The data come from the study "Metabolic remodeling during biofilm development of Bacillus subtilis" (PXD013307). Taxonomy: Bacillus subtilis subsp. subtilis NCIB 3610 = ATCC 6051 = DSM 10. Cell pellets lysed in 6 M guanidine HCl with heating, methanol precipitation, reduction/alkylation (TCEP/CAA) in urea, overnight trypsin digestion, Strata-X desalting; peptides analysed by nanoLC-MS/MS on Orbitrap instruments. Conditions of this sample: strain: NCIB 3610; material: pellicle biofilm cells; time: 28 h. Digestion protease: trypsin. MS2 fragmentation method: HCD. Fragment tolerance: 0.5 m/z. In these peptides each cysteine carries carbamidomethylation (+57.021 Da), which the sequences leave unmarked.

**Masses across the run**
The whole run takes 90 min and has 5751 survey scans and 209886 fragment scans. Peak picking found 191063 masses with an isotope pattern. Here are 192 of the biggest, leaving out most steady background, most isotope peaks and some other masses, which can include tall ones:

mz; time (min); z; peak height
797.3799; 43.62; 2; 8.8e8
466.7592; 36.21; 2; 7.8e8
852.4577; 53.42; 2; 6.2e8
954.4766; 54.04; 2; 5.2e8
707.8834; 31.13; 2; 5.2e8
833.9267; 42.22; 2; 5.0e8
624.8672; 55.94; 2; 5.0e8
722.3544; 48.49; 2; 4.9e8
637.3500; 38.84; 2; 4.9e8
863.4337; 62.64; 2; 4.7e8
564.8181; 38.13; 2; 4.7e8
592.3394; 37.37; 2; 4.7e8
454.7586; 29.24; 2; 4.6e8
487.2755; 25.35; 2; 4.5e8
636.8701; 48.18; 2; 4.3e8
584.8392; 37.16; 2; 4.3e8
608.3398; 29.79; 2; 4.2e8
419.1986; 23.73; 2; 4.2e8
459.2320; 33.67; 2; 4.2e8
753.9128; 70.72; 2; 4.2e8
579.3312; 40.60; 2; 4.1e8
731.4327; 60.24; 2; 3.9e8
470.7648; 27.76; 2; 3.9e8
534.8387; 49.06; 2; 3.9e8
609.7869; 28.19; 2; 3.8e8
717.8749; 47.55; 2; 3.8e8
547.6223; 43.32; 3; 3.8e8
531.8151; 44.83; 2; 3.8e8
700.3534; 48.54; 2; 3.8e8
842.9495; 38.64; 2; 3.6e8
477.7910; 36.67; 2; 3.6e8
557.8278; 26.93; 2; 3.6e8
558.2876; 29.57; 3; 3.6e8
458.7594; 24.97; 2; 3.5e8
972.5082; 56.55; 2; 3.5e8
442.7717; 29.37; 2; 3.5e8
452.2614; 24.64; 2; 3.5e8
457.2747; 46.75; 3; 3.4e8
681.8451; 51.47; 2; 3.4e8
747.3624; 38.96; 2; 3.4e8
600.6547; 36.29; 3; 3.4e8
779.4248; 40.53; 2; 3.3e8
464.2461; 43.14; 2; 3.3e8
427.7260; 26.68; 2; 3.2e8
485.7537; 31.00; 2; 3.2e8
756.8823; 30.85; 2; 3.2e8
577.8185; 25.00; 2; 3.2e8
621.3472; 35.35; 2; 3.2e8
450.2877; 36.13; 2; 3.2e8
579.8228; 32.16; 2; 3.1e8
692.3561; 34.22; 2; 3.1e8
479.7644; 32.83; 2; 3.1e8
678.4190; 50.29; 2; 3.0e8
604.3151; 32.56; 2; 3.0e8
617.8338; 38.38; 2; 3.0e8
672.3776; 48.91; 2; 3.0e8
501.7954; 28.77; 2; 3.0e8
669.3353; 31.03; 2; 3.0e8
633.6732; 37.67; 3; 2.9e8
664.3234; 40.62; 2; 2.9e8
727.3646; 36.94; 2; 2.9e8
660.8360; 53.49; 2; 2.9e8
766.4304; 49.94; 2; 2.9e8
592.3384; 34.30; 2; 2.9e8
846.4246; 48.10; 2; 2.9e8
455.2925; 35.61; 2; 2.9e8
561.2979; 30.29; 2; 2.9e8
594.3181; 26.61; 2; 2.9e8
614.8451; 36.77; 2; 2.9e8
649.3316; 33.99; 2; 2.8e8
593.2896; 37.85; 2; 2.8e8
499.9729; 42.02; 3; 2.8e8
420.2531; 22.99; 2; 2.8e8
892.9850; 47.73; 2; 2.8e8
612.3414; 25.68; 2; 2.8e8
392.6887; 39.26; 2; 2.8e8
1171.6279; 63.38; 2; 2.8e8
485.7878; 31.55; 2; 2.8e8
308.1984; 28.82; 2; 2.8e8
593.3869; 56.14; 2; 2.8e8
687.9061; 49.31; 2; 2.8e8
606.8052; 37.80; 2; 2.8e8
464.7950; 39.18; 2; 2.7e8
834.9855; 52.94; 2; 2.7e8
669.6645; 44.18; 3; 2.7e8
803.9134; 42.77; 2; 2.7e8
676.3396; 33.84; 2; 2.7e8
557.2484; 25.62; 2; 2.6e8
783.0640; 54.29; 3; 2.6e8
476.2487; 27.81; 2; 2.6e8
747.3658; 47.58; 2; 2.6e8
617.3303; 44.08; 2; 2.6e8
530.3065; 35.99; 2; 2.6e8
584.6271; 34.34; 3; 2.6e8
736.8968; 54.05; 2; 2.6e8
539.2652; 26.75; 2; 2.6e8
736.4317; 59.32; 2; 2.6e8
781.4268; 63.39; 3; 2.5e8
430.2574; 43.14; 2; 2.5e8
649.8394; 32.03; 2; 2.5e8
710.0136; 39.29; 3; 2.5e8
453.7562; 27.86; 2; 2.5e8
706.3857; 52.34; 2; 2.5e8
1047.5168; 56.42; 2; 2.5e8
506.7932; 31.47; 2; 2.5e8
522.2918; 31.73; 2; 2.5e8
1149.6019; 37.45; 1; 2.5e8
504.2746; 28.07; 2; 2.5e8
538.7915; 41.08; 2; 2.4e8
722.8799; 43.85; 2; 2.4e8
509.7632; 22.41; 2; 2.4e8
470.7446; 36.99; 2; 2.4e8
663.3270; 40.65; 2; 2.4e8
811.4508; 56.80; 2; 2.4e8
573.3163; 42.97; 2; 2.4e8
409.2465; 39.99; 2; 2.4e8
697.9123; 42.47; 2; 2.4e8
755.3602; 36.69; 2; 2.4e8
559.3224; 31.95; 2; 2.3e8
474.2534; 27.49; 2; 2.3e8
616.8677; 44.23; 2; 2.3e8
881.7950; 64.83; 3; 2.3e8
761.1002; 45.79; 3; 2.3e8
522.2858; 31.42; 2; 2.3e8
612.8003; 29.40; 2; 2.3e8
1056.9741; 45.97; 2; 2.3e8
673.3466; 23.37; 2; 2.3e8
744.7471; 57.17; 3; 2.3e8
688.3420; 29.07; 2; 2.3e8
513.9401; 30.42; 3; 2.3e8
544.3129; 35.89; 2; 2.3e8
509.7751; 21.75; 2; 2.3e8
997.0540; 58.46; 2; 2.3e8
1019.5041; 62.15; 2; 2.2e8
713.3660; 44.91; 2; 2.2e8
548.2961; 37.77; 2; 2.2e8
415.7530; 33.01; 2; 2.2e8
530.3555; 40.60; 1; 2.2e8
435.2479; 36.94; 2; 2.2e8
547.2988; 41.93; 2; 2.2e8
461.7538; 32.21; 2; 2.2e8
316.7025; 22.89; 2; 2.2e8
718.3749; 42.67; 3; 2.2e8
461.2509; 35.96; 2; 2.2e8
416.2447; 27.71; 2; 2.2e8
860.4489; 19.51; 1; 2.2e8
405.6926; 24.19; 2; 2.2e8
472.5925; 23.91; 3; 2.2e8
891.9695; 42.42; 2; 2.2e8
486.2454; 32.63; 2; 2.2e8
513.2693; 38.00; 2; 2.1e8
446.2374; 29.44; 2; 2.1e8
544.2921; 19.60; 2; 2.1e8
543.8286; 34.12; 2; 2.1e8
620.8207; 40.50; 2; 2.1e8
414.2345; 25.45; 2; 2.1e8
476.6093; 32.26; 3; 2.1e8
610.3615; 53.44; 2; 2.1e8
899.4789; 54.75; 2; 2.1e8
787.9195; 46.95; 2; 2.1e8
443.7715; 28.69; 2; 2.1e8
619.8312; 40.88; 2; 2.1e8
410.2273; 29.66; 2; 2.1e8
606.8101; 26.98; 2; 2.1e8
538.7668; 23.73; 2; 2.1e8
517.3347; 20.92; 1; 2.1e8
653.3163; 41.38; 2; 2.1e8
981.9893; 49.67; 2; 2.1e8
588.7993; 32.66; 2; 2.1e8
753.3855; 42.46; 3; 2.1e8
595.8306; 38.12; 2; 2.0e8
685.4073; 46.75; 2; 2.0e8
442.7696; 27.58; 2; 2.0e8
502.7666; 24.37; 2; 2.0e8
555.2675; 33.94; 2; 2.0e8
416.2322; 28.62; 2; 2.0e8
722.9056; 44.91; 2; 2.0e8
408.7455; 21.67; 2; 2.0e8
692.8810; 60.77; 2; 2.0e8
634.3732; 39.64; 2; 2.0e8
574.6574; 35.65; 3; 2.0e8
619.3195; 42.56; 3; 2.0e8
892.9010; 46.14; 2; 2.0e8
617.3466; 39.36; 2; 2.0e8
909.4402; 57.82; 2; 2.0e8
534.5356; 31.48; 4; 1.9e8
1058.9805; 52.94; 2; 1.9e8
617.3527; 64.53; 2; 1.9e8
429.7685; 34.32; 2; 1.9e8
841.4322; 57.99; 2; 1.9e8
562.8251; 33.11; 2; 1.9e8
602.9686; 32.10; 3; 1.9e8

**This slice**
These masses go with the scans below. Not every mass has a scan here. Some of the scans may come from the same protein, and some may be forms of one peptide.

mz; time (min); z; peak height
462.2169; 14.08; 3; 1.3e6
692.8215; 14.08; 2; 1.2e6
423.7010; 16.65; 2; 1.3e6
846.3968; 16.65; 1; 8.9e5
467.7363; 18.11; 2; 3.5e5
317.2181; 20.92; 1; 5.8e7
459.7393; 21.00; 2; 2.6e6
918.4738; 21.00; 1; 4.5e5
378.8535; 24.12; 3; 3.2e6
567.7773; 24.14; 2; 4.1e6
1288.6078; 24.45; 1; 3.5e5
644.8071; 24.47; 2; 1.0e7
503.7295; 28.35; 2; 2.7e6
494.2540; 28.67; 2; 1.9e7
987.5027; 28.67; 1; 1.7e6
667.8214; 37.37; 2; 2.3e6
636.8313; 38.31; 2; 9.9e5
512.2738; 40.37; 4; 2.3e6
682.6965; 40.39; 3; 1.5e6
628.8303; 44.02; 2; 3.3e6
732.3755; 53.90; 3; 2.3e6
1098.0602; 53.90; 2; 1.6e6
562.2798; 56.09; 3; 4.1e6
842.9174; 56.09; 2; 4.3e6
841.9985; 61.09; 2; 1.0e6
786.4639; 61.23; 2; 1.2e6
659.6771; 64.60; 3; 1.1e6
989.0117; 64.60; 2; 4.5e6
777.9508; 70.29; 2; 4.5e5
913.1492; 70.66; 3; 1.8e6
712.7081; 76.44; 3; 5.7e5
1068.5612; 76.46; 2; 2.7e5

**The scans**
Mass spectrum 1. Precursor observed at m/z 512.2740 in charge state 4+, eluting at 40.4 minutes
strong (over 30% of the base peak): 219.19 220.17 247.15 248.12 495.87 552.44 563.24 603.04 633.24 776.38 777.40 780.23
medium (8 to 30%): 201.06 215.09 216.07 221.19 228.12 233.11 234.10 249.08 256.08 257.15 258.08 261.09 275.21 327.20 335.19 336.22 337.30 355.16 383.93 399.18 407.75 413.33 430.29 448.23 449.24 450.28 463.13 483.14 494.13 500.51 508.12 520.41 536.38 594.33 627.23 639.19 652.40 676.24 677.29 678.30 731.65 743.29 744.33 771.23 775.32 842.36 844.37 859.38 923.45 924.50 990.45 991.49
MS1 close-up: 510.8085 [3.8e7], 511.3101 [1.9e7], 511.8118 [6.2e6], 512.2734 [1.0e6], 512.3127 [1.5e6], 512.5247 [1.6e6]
Peptide: MEVKPSAVTLMADRLEQK (confidence 99%)
From: HTH-type transcriptional repressor MdtR (mdtR, O32181)
What each peak is: 233.11 a2, 258.08 y2-NH3, 261.09 b2, 275.21 y2, 430.29 y7(2+), 495.87 y8(2+), 552.44 y9(2+), 563.24 y15(3+), 603.04 y10(2+), 652.40 y11(2+), 731.65 y13(2+), 743.29 b7, 744.33 b7+i, 780.23 y14(2+), 842.36 b8, 859.38 y7, 990.45 y8, 991.49 y8+i

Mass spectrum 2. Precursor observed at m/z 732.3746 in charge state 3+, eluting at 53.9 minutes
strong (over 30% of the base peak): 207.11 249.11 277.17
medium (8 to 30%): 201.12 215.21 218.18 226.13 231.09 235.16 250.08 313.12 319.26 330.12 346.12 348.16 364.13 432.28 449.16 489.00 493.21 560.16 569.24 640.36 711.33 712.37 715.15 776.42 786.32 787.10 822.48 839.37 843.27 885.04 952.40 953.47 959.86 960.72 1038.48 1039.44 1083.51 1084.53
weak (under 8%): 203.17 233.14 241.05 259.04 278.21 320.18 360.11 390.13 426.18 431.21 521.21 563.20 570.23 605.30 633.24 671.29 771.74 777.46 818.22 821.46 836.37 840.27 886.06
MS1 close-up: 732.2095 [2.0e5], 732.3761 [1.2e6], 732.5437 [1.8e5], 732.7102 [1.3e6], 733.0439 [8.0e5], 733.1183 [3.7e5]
Peptide: YLSFLTEEEMLQAAHITAK (confidence 99%)
From: HTH-type transcriptional repressor MdtR (mdtR, O32181)
What each peak is: 201.12 y2-NH3, 218.18 y2, 249.11 a2, 259.04 b2-H2O, 277.17 b2, 319.26 y3, 346.12 b3-H2O, 364.13 b3, 432.28 y4, 493.21 b4-H2O, 569.24 y5, 570.23 y5+i, 640.36 y6, 671.29 y12(2+), 711.33 y7, 786.32 y14(2+), 821.46 y8-H2O, 822.48 y8-NH3, 836.37 b7-H2O, 839.37 y8, 840.27 y8+i, 843.27 y15(2+), 952.40 y9, 953.47 y9+i, 959.86 y17(2+), 1083.51 y10

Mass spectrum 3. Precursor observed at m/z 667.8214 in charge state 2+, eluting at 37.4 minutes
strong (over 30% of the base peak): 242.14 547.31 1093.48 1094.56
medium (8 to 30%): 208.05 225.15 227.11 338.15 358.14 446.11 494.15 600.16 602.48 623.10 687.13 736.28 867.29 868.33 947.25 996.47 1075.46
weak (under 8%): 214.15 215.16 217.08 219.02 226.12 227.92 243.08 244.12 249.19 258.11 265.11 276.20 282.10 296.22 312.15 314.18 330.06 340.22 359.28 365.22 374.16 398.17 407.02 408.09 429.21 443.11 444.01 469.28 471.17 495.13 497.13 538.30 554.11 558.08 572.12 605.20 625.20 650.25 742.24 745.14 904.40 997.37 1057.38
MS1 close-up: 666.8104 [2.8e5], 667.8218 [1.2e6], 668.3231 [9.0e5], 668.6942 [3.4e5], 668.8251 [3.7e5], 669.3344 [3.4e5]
Peptide: IQPEMLESMEK (confidence 99%)
From: HTH-type transcriptional repressor MdtR (mdtR, O32181)
What each peak is: 214.15 a2, 225.15 b2-NH3, 242.14 b2, 258.11 y2-H2O, 276.20 y2, 312.15 y5(2+), 407.02 y3, 494.15 y4, 495.13 y4+i, 547.31 y9(2+), 602.48 y10-H2O(2+), 605.20 y5-H2O, 623.10 y5, 736.28 y6, 867.29 y7, 868.33 y7+i, 996.47 y8, 997.37 y8+i, 1075.46 y9-H2O, 1093.48 y9, 1094.56 y9+i

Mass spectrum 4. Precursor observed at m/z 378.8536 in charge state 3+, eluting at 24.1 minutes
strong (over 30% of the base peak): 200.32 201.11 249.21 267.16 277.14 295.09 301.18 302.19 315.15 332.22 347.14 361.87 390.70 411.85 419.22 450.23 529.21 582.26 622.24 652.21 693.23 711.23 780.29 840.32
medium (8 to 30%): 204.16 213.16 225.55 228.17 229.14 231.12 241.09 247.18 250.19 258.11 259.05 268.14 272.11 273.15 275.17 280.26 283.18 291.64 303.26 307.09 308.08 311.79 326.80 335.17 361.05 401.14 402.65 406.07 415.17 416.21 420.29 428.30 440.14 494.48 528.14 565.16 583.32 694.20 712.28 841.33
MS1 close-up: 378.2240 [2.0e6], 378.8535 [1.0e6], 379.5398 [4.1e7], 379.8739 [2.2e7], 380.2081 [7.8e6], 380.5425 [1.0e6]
Peptide: FFEEYSGKK (confidence 99%)
From: Uncharacterized protein YobJ (yobJ, O34774)
What each peak is: 258.11 y2-NH3, 267.16 a2, 275.17 y2, 277.14 b4(2+), 291.64 y5(2+), 295.09 b2, 332.22 y3, 402.65 b6(2+), 419.22 y4, 420.29 y4+i, 494.48 y8(2+) or b8(2+), 582.26 y5, 583.32 y5+i, 711.23 y6, 712.28 y6+i, 840.32 y7, 841.33 y7+i

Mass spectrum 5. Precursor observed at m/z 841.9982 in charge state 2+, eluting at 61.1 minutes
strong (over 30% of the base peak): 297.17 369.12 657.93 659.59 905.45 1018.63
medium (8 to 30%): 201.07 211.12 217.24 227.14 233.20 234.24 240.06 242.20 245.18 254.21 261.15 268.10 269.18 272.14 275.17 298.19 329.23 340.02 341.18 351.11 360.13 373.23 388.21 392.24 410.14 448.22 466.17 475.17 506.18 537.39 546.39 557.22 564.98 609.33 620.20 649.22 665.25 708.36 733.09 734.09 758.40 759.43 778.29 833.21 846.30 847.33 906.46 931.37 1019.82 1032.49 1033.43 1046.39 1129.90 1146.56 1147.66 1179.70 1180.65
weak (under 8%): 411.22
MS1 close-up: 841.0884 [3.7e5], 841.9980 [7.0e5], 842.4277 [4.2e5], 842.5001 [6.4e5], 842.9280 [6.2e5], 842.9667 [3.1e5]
Peptide: (pyro)-QGVTPAQLFVLASLKK (confidence 99%)
From: HTH-type transcriptional repressor MdtR (mdtR, O32181)
What each peak is: 240.06 a3, 268.10 b3, 275.17 y2, 341.18 a4, 351.11 b4-H2O, 369.12 b4, 388.21 y3, 448.22 b5-H2O, 466.17 b5, 475.17 y4, 537.39 b6, 546.39 y5, 609.33 y11(2+), 657.93 y12(2+), 659.59 y6, 665.25 b7, 708.36 y13(2+), 758.40 y7, 759.43 y7+i, 778.29 b8, 833.21 p-H2O(2+), 905.45 y8, 906.46 y8+i, 1018.63 y9, 1019.82 y9+i, 1146.56 y10, 1147.66 y10+i

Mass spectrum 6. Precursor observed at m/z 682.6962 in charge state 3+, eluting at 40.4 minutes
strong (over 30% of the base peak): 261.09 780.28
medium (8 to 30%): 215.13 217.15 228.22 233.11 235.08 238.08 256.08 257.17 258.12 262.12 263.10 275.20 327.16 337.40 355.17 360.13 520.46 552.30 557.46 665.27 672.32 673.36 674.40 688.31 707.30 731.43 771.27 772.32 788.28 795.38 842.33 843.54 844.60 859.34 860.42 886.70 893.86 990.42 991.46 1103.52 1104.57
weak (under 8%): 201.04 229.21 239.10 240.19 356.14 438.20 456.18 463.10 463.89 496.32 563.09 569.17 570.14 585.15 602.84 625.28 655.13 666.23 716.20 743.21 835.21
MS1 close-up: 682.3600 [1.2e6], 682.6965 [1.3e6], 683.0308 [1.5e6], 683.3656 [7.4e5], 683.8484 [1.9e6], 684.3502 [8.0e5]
Same neutral mass as scan 1, in a different charge state and at about the same time. Recurring here: that scan's b8, y2, y7, y8, y9(2+), y10(2+), y13(2+) and y14(2+).
Peptide: MEVKPSAVTLMADRLEQK (confidence 99%)
From: HTH-type transcriptional repressor MdtR (mdtR, O32181)
What each peak is: 233.11 a2, 258.12 y2-NH3, 261.09 b2, 275.20 y2, 337.40 y5(2+), 360.13 b3, 552.30 y9(2+), 602.84 y10(2+), 672.32 b6, 673.36 y5, 674.40 y5+i, 688.31 y12(2+), 731.43 y13(2+), 743.21 b7, 780.28 y14(2+), 788.28 y6, 842.33 b8, 859.34 y7, 860.42 y7+i, 886.70 b16(2+), 990.42 y8, 1103.52 y9

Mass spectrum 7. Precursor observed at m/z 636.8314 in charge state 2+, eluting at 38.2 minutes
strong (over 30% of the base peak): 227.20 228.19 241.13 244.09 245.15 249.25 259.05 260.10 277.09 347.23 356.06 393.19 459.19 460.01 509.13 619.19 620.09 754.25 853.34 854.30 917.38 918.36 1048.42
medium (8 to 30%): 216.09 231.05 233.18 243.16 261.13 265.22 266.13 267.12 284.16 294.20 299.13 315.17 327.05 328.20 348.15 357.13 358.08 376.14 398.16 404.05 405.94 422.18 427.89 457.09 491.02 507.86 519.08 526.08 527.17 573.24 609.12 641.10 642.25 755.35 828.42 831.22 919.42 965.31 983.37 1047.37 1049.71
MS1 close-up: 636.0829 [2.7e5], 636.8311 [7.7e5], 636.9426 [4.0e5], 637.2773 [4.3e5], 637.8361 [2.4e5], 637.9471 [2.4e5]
Peptide: ILEPM(ox)YYSLK (confidence 90%)
From: Uncharacterized protein YobJ (yobJ, O34774)
What each peak is: 227.20 b2, 243.16 y2-NH3, 328.20 a3, 347.23 y3, 356.06 b3, 459.19 y7(2+), 917.38 y7

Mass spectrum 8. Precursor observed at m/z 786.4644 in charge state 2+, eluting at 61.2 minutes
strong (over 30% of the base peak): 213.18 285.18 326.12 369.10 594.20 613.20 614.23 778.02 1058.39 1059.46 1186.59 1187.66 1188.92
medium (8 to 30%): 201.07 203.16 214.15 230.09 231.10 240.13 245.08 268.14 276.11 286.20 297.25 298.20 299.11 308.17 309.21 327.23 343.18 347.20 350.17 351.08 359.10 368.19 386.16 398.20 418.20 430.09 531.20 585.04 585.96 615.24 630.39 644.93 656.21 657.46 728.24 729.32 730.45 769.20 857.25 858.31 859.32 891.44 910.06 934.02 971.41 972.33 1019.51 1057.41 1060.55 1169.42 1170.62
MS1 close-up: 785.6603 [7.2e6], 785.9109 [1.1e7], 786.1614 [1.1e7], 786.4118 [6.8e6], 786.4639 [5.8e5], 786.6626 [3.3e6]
Peptide: QGVTPAQLFVLASLK (confidence 90%)
From: HTH-type transcriptional repressor MdtR (mdtR, O32181)
What each peak is: 268.14 b3-NH3, 285.18 b3, 347.20 y3, 368.19 b4-H2O, 369.10 b4-NH3, 386.16 b4, 418.20 y4, 531.20 y5, 594.20 y11(2+), 630.39 y6, 1186.59 y11

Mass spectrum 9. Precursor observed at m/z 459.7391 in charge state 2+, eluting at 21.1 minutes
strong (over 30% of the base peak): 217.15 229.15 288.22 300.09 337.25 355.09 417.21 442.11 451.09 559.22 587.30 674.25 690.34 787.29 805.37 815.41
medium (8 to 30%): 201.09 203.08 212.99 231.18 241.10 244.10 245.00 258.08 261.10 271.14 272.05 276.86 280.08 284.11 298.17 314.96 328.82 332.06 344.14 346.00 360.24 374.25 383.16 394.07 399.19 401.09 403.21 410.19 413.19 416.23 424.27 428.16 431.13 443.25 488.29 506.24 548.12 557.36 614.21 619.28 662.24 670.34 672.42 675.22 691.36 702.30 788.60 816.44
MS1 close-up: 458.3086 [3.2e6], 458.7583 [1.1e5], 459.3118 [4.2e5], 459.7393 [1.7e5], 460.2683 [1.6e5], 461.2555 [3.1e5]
Peptide: MLDQAVNK (confidence 99%)
From: Uncharacterized protein YobJ (yobJ, O34774)
What each peak is: 217.15 a2, 261.10 y2, 332.06 a3, 360.24 y3 or b3, 431.13 y4, 451.09 p-H2O(2+), 488.29 b4, 559.22 y5, 674.25 y6, 675.22 y6+i, 787.29 y7

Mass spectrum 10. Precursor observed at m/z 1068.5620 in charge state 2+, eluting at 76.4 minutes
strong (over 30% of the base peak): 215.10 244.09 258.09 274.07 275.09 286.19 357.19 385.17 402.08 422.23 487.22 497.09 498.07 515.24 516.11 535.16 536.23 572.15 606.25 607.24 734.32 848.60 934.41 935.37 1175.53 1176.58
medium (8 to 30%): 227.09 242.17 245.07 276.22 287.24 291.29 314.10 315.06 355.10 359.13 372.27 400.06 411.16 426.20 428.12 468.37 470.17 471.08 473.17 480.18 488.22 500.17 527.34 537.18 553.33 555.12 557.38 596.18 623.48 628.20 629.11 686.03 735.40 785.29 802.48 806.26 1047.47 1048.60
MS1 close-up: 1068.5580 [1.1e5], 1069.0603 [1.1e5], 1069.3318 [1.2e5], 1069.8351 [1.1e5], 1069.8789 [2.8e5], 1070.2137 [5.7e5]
Peptide: SADQLMSDIQLSLQALFQK (confidence 90%)
From: HTH-type transcriptional repressor MdtR (mdtR, O32181)
What each peak is: 274.07 b3, 402.08 b4, 422.23 y3, 487.22 a5, 497.09 b5-H2O, 515.24 b5, 516.11 b5+i, 535.16 y4, 606.25 y5, 628.20 b6-H2O, 734.32 y6, 735.40 y6+i, 934.41 y8, 1047.47 y9, 1175.53 y10

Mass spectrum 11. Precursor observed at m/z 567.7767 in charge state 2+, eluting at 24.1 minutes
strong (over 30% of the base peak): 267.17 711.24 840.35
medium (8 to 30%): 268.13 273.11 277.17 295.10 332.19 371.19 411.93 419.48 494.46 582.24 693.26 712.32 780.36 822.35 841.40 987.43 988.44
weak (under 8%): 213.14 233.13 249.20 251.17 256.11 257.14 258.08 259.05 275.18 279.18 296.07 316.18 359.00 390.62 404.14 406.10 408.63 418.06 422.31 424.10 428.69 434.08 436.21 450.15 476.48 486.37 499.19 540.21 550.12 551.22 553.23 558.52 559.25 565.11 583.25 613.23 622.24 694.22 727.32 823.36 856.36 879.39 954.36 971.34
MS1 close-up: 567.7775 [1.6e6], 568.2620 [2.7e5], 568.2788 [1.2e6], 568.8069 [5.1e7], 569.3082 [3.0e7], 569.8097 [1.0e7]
The same neutral mass as scan 4, in a different charge state and at about the same time. The peaks in common include that scan's b2, y2, y3, y5, y6 and y7.
Peptide: FFEEYSGKK (confidence 99%)
From: Uncharacterized protein YobJ (yobJ, O34774)
What each peak is: 267.17 a2, 275.18 y2, 277.17 b2-H2O, 295.10 b2, 332.19 y3, 406.10 b3-H2O, 424.10 b3, 494.46 y8(2+), 553.23 b4, 582.24 y5, 583.25 y5+i, 693.26 y6-H2O, 711.24 y6, 712.32 y6+i, 822.35 y7-H2O, 840.35 y7, 841.40 y7+i, 971.34 b8-NH3, 987.43 y8, 988.44 b8

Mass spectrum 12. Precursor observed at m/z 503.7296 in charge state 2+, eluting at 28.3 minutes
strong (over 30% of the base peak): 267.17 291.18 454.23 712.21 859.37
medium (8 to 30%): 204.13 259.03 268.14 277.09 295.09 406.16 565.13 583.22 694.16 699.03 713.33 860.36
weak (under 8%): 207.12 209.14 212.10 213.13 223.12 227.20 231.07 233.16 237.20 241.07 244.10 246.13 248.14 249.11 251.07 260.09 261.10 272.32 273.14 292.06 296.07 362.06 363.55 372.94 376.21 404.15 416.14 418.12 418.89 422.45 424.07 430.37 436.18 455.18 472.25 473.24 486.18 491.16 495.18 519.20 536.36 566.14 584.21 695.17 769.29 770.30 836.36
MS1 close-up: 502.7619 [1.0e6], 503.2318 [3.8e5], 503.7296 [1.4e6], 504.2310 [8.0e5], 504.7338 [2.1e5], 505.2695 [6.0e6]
Against scan 11, this peptide measures about 128.09 Da lighter. The peaks in common include scan 11's b2. Shifted by that mass: scan 11's b8 to 860.36 (b7 here), y3 to 204.13 (y2 here), y5 to 454.23 (y4 here), y6 to 583.22 (y5 here), y7 to 712.21 (y6 here).
Peptide: FFEEYSGK (confidence 99%)
From: Uncharacterized protein YobJ (yobJ, O34774)
What each peak is: 204.13 y2, 267.17 a2, 273.14 y3-H2O, 277.09 b2-H2O, 291.18 y3, 295.09 b2, 406.16 b3-H2O, 436.18 y4-H2O, 454.23 y4, 455.18 y4+i, 583.22 y5, 584.21 y5+i, 712.21 y6, 713.33 y6+i, 859.37 y7, 860.36 b7

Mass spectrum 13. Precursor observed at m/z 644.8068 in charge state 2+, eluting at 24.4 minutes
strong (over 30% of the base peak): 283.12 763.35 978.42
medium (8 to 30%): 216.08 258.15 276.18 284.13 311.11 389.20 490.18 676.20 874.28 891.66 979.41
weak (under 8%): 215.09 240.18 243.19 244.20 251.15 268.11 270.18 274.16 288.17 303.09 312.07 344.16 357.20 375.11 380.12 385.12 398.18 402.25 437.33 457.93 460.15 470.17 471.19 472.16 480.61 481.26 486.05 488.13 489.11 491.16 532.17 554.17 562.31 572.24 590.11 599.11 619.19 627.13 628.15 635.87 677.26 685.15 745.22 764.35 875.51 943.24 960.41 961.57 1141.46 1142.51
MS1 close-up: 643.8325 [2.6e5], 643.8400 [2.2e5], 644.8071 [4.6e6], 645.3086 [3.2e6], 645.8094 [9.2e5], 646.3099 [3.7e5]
Peptide: FYSQSGETLEK (confidence 99%)
From: Uncharacterized protein YobJ (yobJ, O34774)
What each peak is: 258.15 y2-H2O, 276.18 y2, 283.12 a2, 311.11 b2, 380.12 b3-H2O, 389.20 y3, 398.18 b3, 472.16 y4-H2O, 490.18 y4, 491.16 y4+i, 635.87 p-H2O(2+), 676.20 y6, 677.26 y6+i, 763.35 y7, 764.35 y7+i, 960.41 y9-H2O, 961.57 y9-H2O+i, 978.42 y9, 979.41 y9+i, 1141.46 y10, 1142.51 b10

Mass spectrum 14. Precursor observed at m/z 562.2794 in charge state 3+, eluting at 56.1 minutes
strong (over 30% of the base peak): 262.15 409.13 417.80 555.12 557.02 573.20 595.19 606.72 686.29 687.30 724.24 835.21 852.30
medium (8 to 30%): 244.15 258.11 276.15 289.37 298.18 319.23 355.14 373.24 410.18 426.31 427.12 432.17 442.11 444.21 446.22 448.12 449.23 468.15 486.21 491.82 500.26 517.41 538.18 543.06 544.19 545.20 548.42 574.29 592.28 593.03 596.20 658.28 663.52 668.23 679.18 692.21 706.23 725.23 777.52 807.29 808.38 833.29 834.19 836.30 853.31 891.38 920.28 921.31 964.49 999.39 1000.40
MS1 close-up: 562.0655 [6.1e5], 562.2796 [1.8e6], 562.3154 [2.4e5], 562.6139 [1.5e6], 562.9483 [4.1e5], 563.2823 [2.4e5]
Peptide: KDEISLFQEWFDK (confidence 99%)
From: Uncharacterized protein YobJ (yobJ, O34774)
What each peak is: 262.15 y2, 298.18 y4(2+), 409.13 y3, 410.18 y3+i, 427.12 y6(2+), 468.15 b4-H2O, 486.21 b4, 500.26 y7(2+), 557.02 y8(2+), 573.20 b5, 574.29 b5+i, 595.19 y4, 596.20 y4+i, 686.29 b6, 687.30 b6+i, 706.23 y5-H2O, 724.24 y5, 725.23 y5+i, 833.29 b7, 852.30 y6, 853.31 y6+i, 999.39 y7, 1000.40 y7+i

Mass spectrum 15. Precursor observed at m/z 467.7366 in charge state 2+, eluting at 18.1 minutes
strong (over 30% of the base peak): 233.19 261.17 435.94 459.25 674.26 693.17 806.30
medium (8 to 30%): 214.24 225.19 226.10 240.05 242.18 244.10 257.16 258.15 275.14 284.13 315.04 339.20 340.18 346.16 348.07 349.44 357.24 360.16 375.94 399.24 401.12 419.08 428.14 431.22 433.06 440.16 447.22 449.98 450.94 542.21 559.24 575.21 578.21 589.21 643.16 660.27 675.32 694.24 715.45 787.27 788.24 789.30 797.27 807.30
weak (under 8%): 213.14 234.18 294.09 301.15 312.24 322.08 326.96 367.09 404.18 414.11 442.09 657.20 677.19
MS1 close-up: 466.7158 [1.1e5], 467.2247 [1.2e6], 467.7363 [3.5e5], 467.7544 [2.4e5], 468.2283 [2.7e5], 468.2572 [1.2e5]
Relative to scan 9, this peptide measures about 16.00 Da heavier. Shared peaks include scan 9's y4, y5, y6 and y7.
Peptide: M(ox)LDQAVNK (confidence 99%)
From: Uncharacterized protein YobJ (yobJ, O34774)
What each peak is: 233.19 a2, 244.10 y2-NH3, 261.17 y2 or b2, 348.07 a3, 360.16 y3, 414.11 y4-NH3, 431.22 y4, 542.21 y5-NH3, 559.24 y5, 575.21 b5, 674.26 y6, 675.32 y6+i, 787.27 y7, 788.24 b7

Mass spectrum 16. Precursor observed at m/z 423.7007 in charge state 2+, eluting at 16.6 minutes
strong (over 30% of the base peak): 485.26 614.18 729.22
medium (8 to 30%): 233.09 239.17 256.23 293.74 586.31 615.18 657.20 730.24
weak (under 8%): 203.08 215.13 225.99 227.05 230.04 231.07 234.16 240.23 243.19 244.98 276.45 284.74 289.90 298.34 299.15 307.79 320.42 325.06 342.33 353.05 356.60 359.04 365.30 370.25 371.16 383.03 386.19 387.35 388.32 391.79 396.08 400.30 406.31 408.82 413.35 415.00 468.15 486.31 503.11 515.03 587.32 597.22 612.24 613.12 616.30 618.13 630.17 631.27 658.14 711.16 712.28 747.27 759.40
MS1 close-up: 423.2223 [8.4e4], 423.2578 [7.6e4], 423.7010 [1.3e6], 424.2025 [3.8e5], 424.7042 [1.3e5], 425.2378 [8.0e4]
Peptide: VRNDEDV (confidence 99%)
From: Uncharacterized protein YobJ (yobJ, O34774)
What each peak is: 215.13 y2-H2O, 233.09 y2, 239.17 b2-NH3, 256.23 b2, 370.25 b3, 371.16 b3+i, 485.26 b4, 486.31 b4+i, 586.31 a5, 597.22 b5-NH3, 614.18 b5, 615.18 b5+i, 729.22 b6, 730.24 b6+i, 747.27 y6

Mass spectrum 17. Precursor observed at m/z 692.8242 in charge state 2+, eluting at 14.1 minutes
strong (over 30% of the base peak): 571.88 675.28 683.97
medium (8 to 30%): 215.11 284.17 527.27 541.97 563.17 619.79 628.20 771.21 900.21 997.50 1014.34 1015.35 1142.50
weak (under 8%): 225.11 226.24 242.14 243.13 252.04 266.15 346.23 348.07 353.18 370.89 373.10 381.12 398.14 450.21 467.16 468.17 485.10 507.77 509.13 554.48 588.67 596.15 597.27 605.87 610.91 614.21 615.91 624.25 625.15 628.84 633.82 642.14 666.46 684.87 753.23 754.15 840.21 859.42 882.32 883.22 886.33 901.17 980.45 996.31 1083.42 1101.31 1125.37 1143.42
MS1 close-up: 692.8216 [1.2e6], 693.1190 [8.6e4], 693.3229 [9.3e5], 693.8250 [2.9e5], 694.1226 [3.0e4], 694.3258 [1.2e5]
Peptide: EIKNEEDENHK (confidence 99%)
From: Uncharacterized protein YobJ (yobJ, O34774)
What each peak is: 215.11 a2, 225.11 b2-H2O, 243.13 b2, 266.15 y2-H2O, 284.17 y2, 353.18 b3-H2O, 381.12 y3-NH3, 398.14 y3, 467.16 b4-H2O, 485.10 b4, 509.13 y4-H2O, 527.27 y4, 571.88 y9(2+), 596.15 b5-H2O, 597.27 b5-NH3, 614.21 b5, 624.25 y5-H2O, 625.15 y5-NH3, 628.20 y10(2+), 642.14 y5, 683.97 p-H2O(2+), 753.23 y6-H2O, 754.15 y6-NH3, 771.21 y6, 840.21 b7-H2O, 882.32 y7-H2O, 900.21 y7, 901.17 y7+i, 996.31 y8-H2O, 1014.34 y8, 1015.35 y8+i, 1083.42 b9-H2O, 1101.31 b9, 1125.37 y9-NH3, 1142.50 y9, 1143.42 y9+i

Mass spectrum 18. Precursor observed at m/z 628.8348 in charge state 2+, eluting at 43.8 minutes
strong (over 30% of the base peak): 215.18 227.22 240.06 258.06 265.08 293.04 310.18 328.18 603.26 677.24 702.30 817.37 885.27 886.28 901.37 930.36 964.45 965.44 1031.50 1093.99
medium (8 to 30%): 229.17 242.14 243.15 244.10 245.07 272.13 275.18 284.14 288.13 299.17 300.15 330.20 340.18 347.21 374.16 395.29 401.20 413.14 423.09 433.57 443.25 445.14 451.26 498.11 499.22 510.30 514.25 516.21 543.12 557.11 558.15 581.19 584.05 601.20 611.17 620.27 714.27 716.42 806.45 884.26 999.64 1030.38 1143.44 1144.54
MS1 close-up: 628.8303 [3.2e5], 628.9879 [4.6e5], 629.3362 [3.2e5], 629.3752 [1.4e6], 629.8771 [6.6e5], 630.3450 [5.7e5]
Relative to scan 7, the neutral mass is about 15.99 Da lighter. Shared peaks include scan 7's b2 and y3. Shifted by that mass, divided by the ion's charge: that scan's y7 to 901.37, y7(2+) to 451.26.
Peptide: ILEPMYYSLK (confidence 98%)
From: Uncharacterized protein YobJ (yobJ, O34774)
What each peak is: 227.22 b2, 242.14 y2-H2O, 328.18 a3, 330.20 y3-NH3, 347.21 y3, 451.26 y7(2+), 510.30 y4, 901.37 y7, 1030.38 y8, 1143.44 y9, 1144.54 y9+i

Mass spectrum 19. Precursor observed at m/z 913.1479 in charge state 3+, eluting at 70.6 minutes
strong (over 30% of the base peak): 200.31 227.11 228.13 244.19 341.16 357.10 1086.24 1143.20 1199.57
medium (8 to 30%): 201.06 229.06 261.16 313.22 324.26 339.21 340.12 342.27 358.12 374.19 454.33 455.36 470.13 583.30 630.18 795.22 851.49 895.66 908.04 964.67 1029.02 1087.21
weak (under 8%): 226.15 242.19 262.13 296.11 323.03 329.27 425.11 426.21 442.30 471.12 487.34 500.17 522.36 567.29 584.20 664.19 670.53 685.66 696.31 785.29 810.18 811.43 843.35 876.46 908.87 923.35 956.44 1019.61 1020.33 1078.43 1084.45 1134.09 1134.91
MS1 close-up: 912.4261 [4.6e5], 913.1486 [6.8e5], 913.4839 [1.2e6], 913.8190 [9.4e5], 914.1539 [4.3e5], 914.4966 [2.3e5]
Peptide: NILLIDQILNTEDCFREYILNK (confidence 90%)
From: Uncharacterized protein YobJ (yobJ, O34774)
What each peak is: 228.13 b2, 244.19 y4(2+), 261.16 y2, 313.22 a3, 324.26 b3-NH3, 341.16 b3, 374.19 y3, 454.33 b4, 455.36 b4+i, 487.34 y4, 567.29 b5, 851.49 y13(2+), 908.04 y14(2+), 964.67 y15(2+), 1086.24 y17(2+), 1199.57 y19(2+)

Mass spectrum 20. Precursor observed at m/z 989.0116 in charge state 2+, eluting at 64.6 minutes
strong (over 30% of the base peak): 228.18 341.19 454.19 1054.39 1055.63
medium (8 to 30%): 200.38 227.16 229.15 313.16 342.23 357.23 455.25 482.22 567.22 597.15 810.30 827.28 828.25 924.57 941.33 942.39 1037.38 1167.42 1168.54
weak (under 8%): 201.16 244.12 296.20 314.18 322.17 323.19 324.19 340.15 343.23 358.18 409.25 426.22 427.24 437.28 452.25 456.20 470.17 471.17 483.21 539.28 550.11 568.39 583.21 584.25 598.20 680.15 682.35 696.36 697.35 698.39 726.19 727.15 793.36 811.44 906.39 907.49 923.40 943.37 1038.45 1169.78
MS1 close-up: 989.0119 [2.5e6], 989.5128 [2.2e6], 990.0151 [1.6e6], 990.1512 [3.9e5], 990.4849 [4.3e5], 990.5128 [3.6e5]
Relative to scan 19, this peptide measures about 760.41 Da lighter. The peaks in common include scan 19's b2, b3, b4 and b5. Moved by the same mass, divided by the ion's charge: scan 19's y15(2+) to 584.25 (y9(2+) here).
Peptide: NILLIDQILNTEDCFR (confidence 99%)
From: Uncharacterized protein YobJ (yobJ, O34774)
What each peak is: 228.18 b2, 313.16 a3, 322.17 y2, 341.19 b3, 426.22 a4, 437.28 b4-NH3, 454.19 b4, 455.25 b4+i, 482.22 y3, 483.21 y3+i, 539.28 a5, 567.22 b5, 584.25 y9(2+), 597.15 y4, 598.20 y4+i, 682.35 b6, 726.19 y5, 727.15 y5+i, 793.36 b7-NH3, 810.30 b7, 827.28 y6, 906.39 b8-NH3, 941.33 y7, 1037.38 y8-NH3, 1038.45 y8-NH3+i, 1054.39 y8, 1167.42 y9

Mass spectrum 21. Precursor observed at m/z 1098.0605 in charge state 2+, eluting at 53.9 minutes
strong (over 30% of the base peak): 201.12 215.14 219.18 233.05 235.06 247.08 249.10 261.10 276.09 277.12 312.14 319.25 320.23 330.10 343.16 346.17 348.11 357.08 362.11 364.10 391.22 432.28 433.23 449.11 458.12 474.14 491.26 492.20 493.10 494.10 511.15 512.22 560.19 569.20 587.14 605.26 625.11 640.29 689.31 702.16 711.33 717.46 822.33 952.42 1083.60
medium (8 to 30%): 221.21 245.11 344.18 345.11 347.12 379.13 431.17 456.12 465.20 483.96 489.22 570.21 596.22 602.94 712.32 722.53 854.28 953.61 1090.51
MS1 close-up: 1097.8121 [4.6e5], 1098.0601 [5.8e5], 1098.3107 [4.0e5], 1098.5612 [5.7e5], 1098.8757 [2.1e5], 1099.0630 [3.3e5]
The same neutral mass as scan 2, in a different charge state and at about the same time. Shared peaks include scan 2's b3, y3, y4, y5, y6, y7, y9 and y10.
Peptide: YLSFLTEEEMLQAAHITAK (confidence 99%)
From: HTH-type transcriptional repressor MdtR (mdtR, O32181)
What each peak is: 249.10 a2, 277.12 b2, 319.25 y3, 346.17 b3-H2O, 364.10 b3, 432.28 y4, 511.15 b4, 569.20 y5, 596.22 a5, 640.29 y6, 711.33 y7, 712.32 y7+i, 854.28 b7, 952.42 y9, 953.61 y9+i, 1083.60 y10

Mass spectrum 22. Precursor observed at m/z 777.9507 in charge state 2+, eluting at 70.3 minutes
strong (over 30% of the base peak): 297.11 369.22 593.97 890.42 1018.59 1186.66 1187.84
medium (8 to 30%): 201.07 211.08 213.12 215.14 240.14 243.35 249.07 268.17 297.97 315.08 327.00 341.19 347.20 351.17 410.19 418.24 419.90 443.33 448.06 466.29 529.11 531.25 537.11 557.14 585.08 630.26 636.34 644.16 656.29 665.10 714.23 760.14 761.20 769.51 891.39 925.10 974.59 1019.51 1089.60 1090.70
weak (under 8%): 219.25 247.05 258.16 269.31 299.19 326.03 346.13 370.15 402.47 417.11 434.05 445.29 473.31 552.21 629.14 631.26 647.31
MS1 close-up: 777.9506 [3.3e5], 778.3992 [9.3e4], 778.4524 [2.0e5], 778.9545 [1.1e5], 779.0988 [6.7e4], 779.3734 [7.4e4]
Relative to scan 8, this peptide measures about 17.03 Da lighter. The peaks in common include scan 8's y3, y4, y5, y6, y11 and y11(2+). Shifted by that mass: that scan's b3 to 268.17, b4 to 369.22.
Peptide: (pyro)-QGVTPAQLFVLASLK (confidence 99%)
From: HTH-type transcriptional repressor MdtR (mdtR, O32181)
What each peak is: 240.14 a3, 268.17 b3, 341.19 a4, 347.20 y3, 351.17 b4-H2O, 369.22 b4, 370.15 b4+i, 418.24 y4, 448.06 b5-H2O, 466.29 b5, 531.25 y5, 537.11 b6, 593.97 y11(2+), 630.26 y6, 631.26 y6+i, 647.31 b7-H2O, 665.10 b7, 761.20 b8-NH3, 890.42 y8, 891.39 y8+i, 1018.59 y9, 1019.51 y9+i, 1089.60 y10, 1090.70 y10+i, 1186.66 y11, 1187.84 y11+i

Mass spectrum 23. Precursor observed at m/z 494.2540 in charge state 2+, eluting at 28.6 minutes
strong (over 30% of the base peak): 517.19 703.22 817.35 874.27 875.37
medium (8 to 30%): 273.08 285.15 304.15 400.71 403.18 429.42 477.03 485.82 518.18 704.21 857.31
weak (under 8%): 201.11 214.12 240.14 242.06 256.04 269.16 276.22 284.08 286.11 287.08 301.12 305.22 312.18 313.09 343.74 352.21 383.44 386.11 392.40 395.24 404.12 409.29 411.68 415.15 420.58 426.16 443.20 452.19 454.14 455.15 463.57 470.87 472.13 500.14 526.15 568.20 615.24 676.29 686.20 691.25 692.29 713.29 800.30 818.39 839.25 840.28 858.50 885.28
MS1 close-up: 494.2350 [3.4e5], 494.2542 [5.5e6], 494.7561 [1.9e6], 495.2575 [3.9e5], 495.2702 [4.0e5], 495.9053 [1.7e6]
Peptide: IGNWNVER (confidence 99%)
From: Uncharacterized protein YobJ (yobJ, O34774)
What each peak is: 285.15 b3, 287.08 y2-NH3, 304.15 y2, 386.11 y3-NH3, 403.18 y3, 404.12 y3+i, 443.20 a4, 454.14 b4-NH3, 517.19 y4, 518.18 y4+i, 568.20 b5-NH3, 703.22 y5, 704.21 y5+i, 800.30 y6-NH3, 817.35 y6, 818.39 y6+i, 857.31 y7-NH3, 858.50 y7-NH3+i, 874.27 y7, 875.37 y7+i

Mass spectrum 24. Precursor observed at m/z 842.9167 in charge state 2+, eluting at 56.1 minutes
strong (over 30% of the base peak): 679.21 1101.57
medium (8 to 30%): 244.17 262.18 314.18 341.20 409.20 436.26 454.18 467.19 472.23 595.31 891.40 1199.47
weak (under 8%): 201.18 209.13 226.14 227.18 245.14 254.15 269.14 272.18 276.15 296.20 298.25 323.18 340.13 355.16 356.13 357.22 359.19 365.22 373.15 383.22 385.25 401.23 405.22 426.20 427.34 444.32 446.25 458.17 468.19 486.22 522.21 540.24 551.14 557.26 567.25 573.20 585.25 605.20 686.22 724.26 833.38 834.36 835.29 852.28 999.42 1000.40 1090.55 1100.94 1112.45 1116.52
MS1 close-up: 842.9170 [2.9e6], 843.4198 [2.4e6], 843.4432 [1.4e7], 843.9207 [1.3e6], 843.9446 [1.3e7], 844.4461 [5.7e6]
The same neutral mass as scan 14, at another charge and at about the same time. Shared peaks include scan 14's b5, b7, y2, y3, y4, y5, y6 and y7.
Peptide: KDEISLFQEWFDK (confidence 99%)
From: Uncharacterized protein YobJ (yobJ, O34774)
What each peak is: 226.14 b2-H2O, 244.17 b2, 262.18 y2, 355.16 b3-H2O, 373.15 b3, 409.20 y3, 458.17 a4, 472.23 b8-H2O(2+), 486.22 b4, 573.20 b5, 595.31 y4, 724.26 y5, 833.38 b7, 852.28 y6, 999.42 y7, 1000.40 y7+i, 1090.55 b9, 1112.45 y8, 1199.47 y9

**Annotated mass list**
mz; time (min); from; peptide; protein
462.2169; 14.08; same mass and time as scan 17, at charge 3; EIKNEEDENHK; yobJ
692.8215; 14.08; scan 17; EIKNEEDENHK; yobJ
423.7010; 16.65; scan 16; VRNDEDV; yobJ
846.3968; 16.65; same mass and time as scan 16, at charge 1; VRNDEDV; yobJ
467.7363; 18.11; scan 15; M(ox)LDQAVNK; yobJ
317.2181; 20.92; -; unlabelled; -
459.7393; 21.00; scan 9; MLDQAVNK; yobJ
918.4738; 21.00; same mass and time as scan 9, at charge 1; MLDQAVNK; yobJ
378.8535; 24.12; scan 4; FFEEYSGKK; yobJ
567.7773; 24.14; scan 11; FFEEYSGKK; yobJ
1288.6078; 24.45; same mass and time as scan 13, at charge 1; FYSQSGETLEK; yobJ
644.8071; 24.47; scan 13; FYSQSGETLEK; yobJ
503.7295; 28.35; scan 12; FFEEYSGK; yobJ
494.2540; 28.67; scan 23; IGNWNVER; yobJ
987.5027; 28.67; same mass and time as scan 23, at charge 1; IGNWNVER; yobJ
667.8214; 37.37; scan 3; IQPEMLESMEK; mdtR
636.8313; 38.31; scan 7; ILEPM(ox)YYSLK; yobJ
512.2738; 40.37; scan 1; MEVKPSAVTLMADRLEQK; mdtR
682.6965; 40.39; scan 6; MEVKPSAVTLMADRLEQK; mdtR
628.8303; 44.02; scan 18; ILEPMYYSLK; yobJ
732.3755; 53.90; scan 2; YLSFLTEEEMLQAAHITAK; mdtR
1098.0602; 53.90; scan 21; YLSFLTEEEMLQAAHITAK; mdtR
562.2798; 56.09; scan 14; KDEISLFQEWFDK; yobJ
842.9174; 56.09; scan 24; KDEISLFQEWFDK; yobJ
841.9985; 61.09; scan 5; (pyro)-QGVTPAQLFVLASLKK; mdtR
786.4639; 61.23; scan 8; QGVTPAQLFVLASLK; mdtR
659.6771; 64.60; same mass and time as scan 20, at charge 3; NILLIDQILNTEDCFR; yobJ
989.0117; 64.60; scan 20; NILLIDQILNTEDCFR; yobJ
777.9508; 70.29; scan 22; (pyro)-QGVTPAQLFVLASLK; mdtR
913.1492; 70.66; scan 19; NILLIDQILNTEDCFREYILNK; yobJ
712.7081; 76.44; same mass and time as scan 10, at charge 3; SADQLMSDIQLSLQALFQK; mdtR
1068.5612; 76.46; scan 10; SADQLMSDIQLSLQALFQK; mdtR

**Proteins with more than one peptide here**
- Scans 1, 2, 3, 5, 6, 8, 10, 21 and 22: 6 peptides of HTH-type transcriptional repressor MdtR (mdtR, O32181). These scans cover residues 3-48, 61-78 and 119-137 of its 155 residues.
- Scans 4, 7, 9, 11, 12, 13, 14, 15, 16, 17, 18, 19, 20, 23 and 24: 11 peptides of Uncharacterized protein YobJ (yobJ, O34774). These scans cover residues 38-69, 76-84, 92-113, 127-134, 235-247, 262-269 and 274-280 of its 280 residues.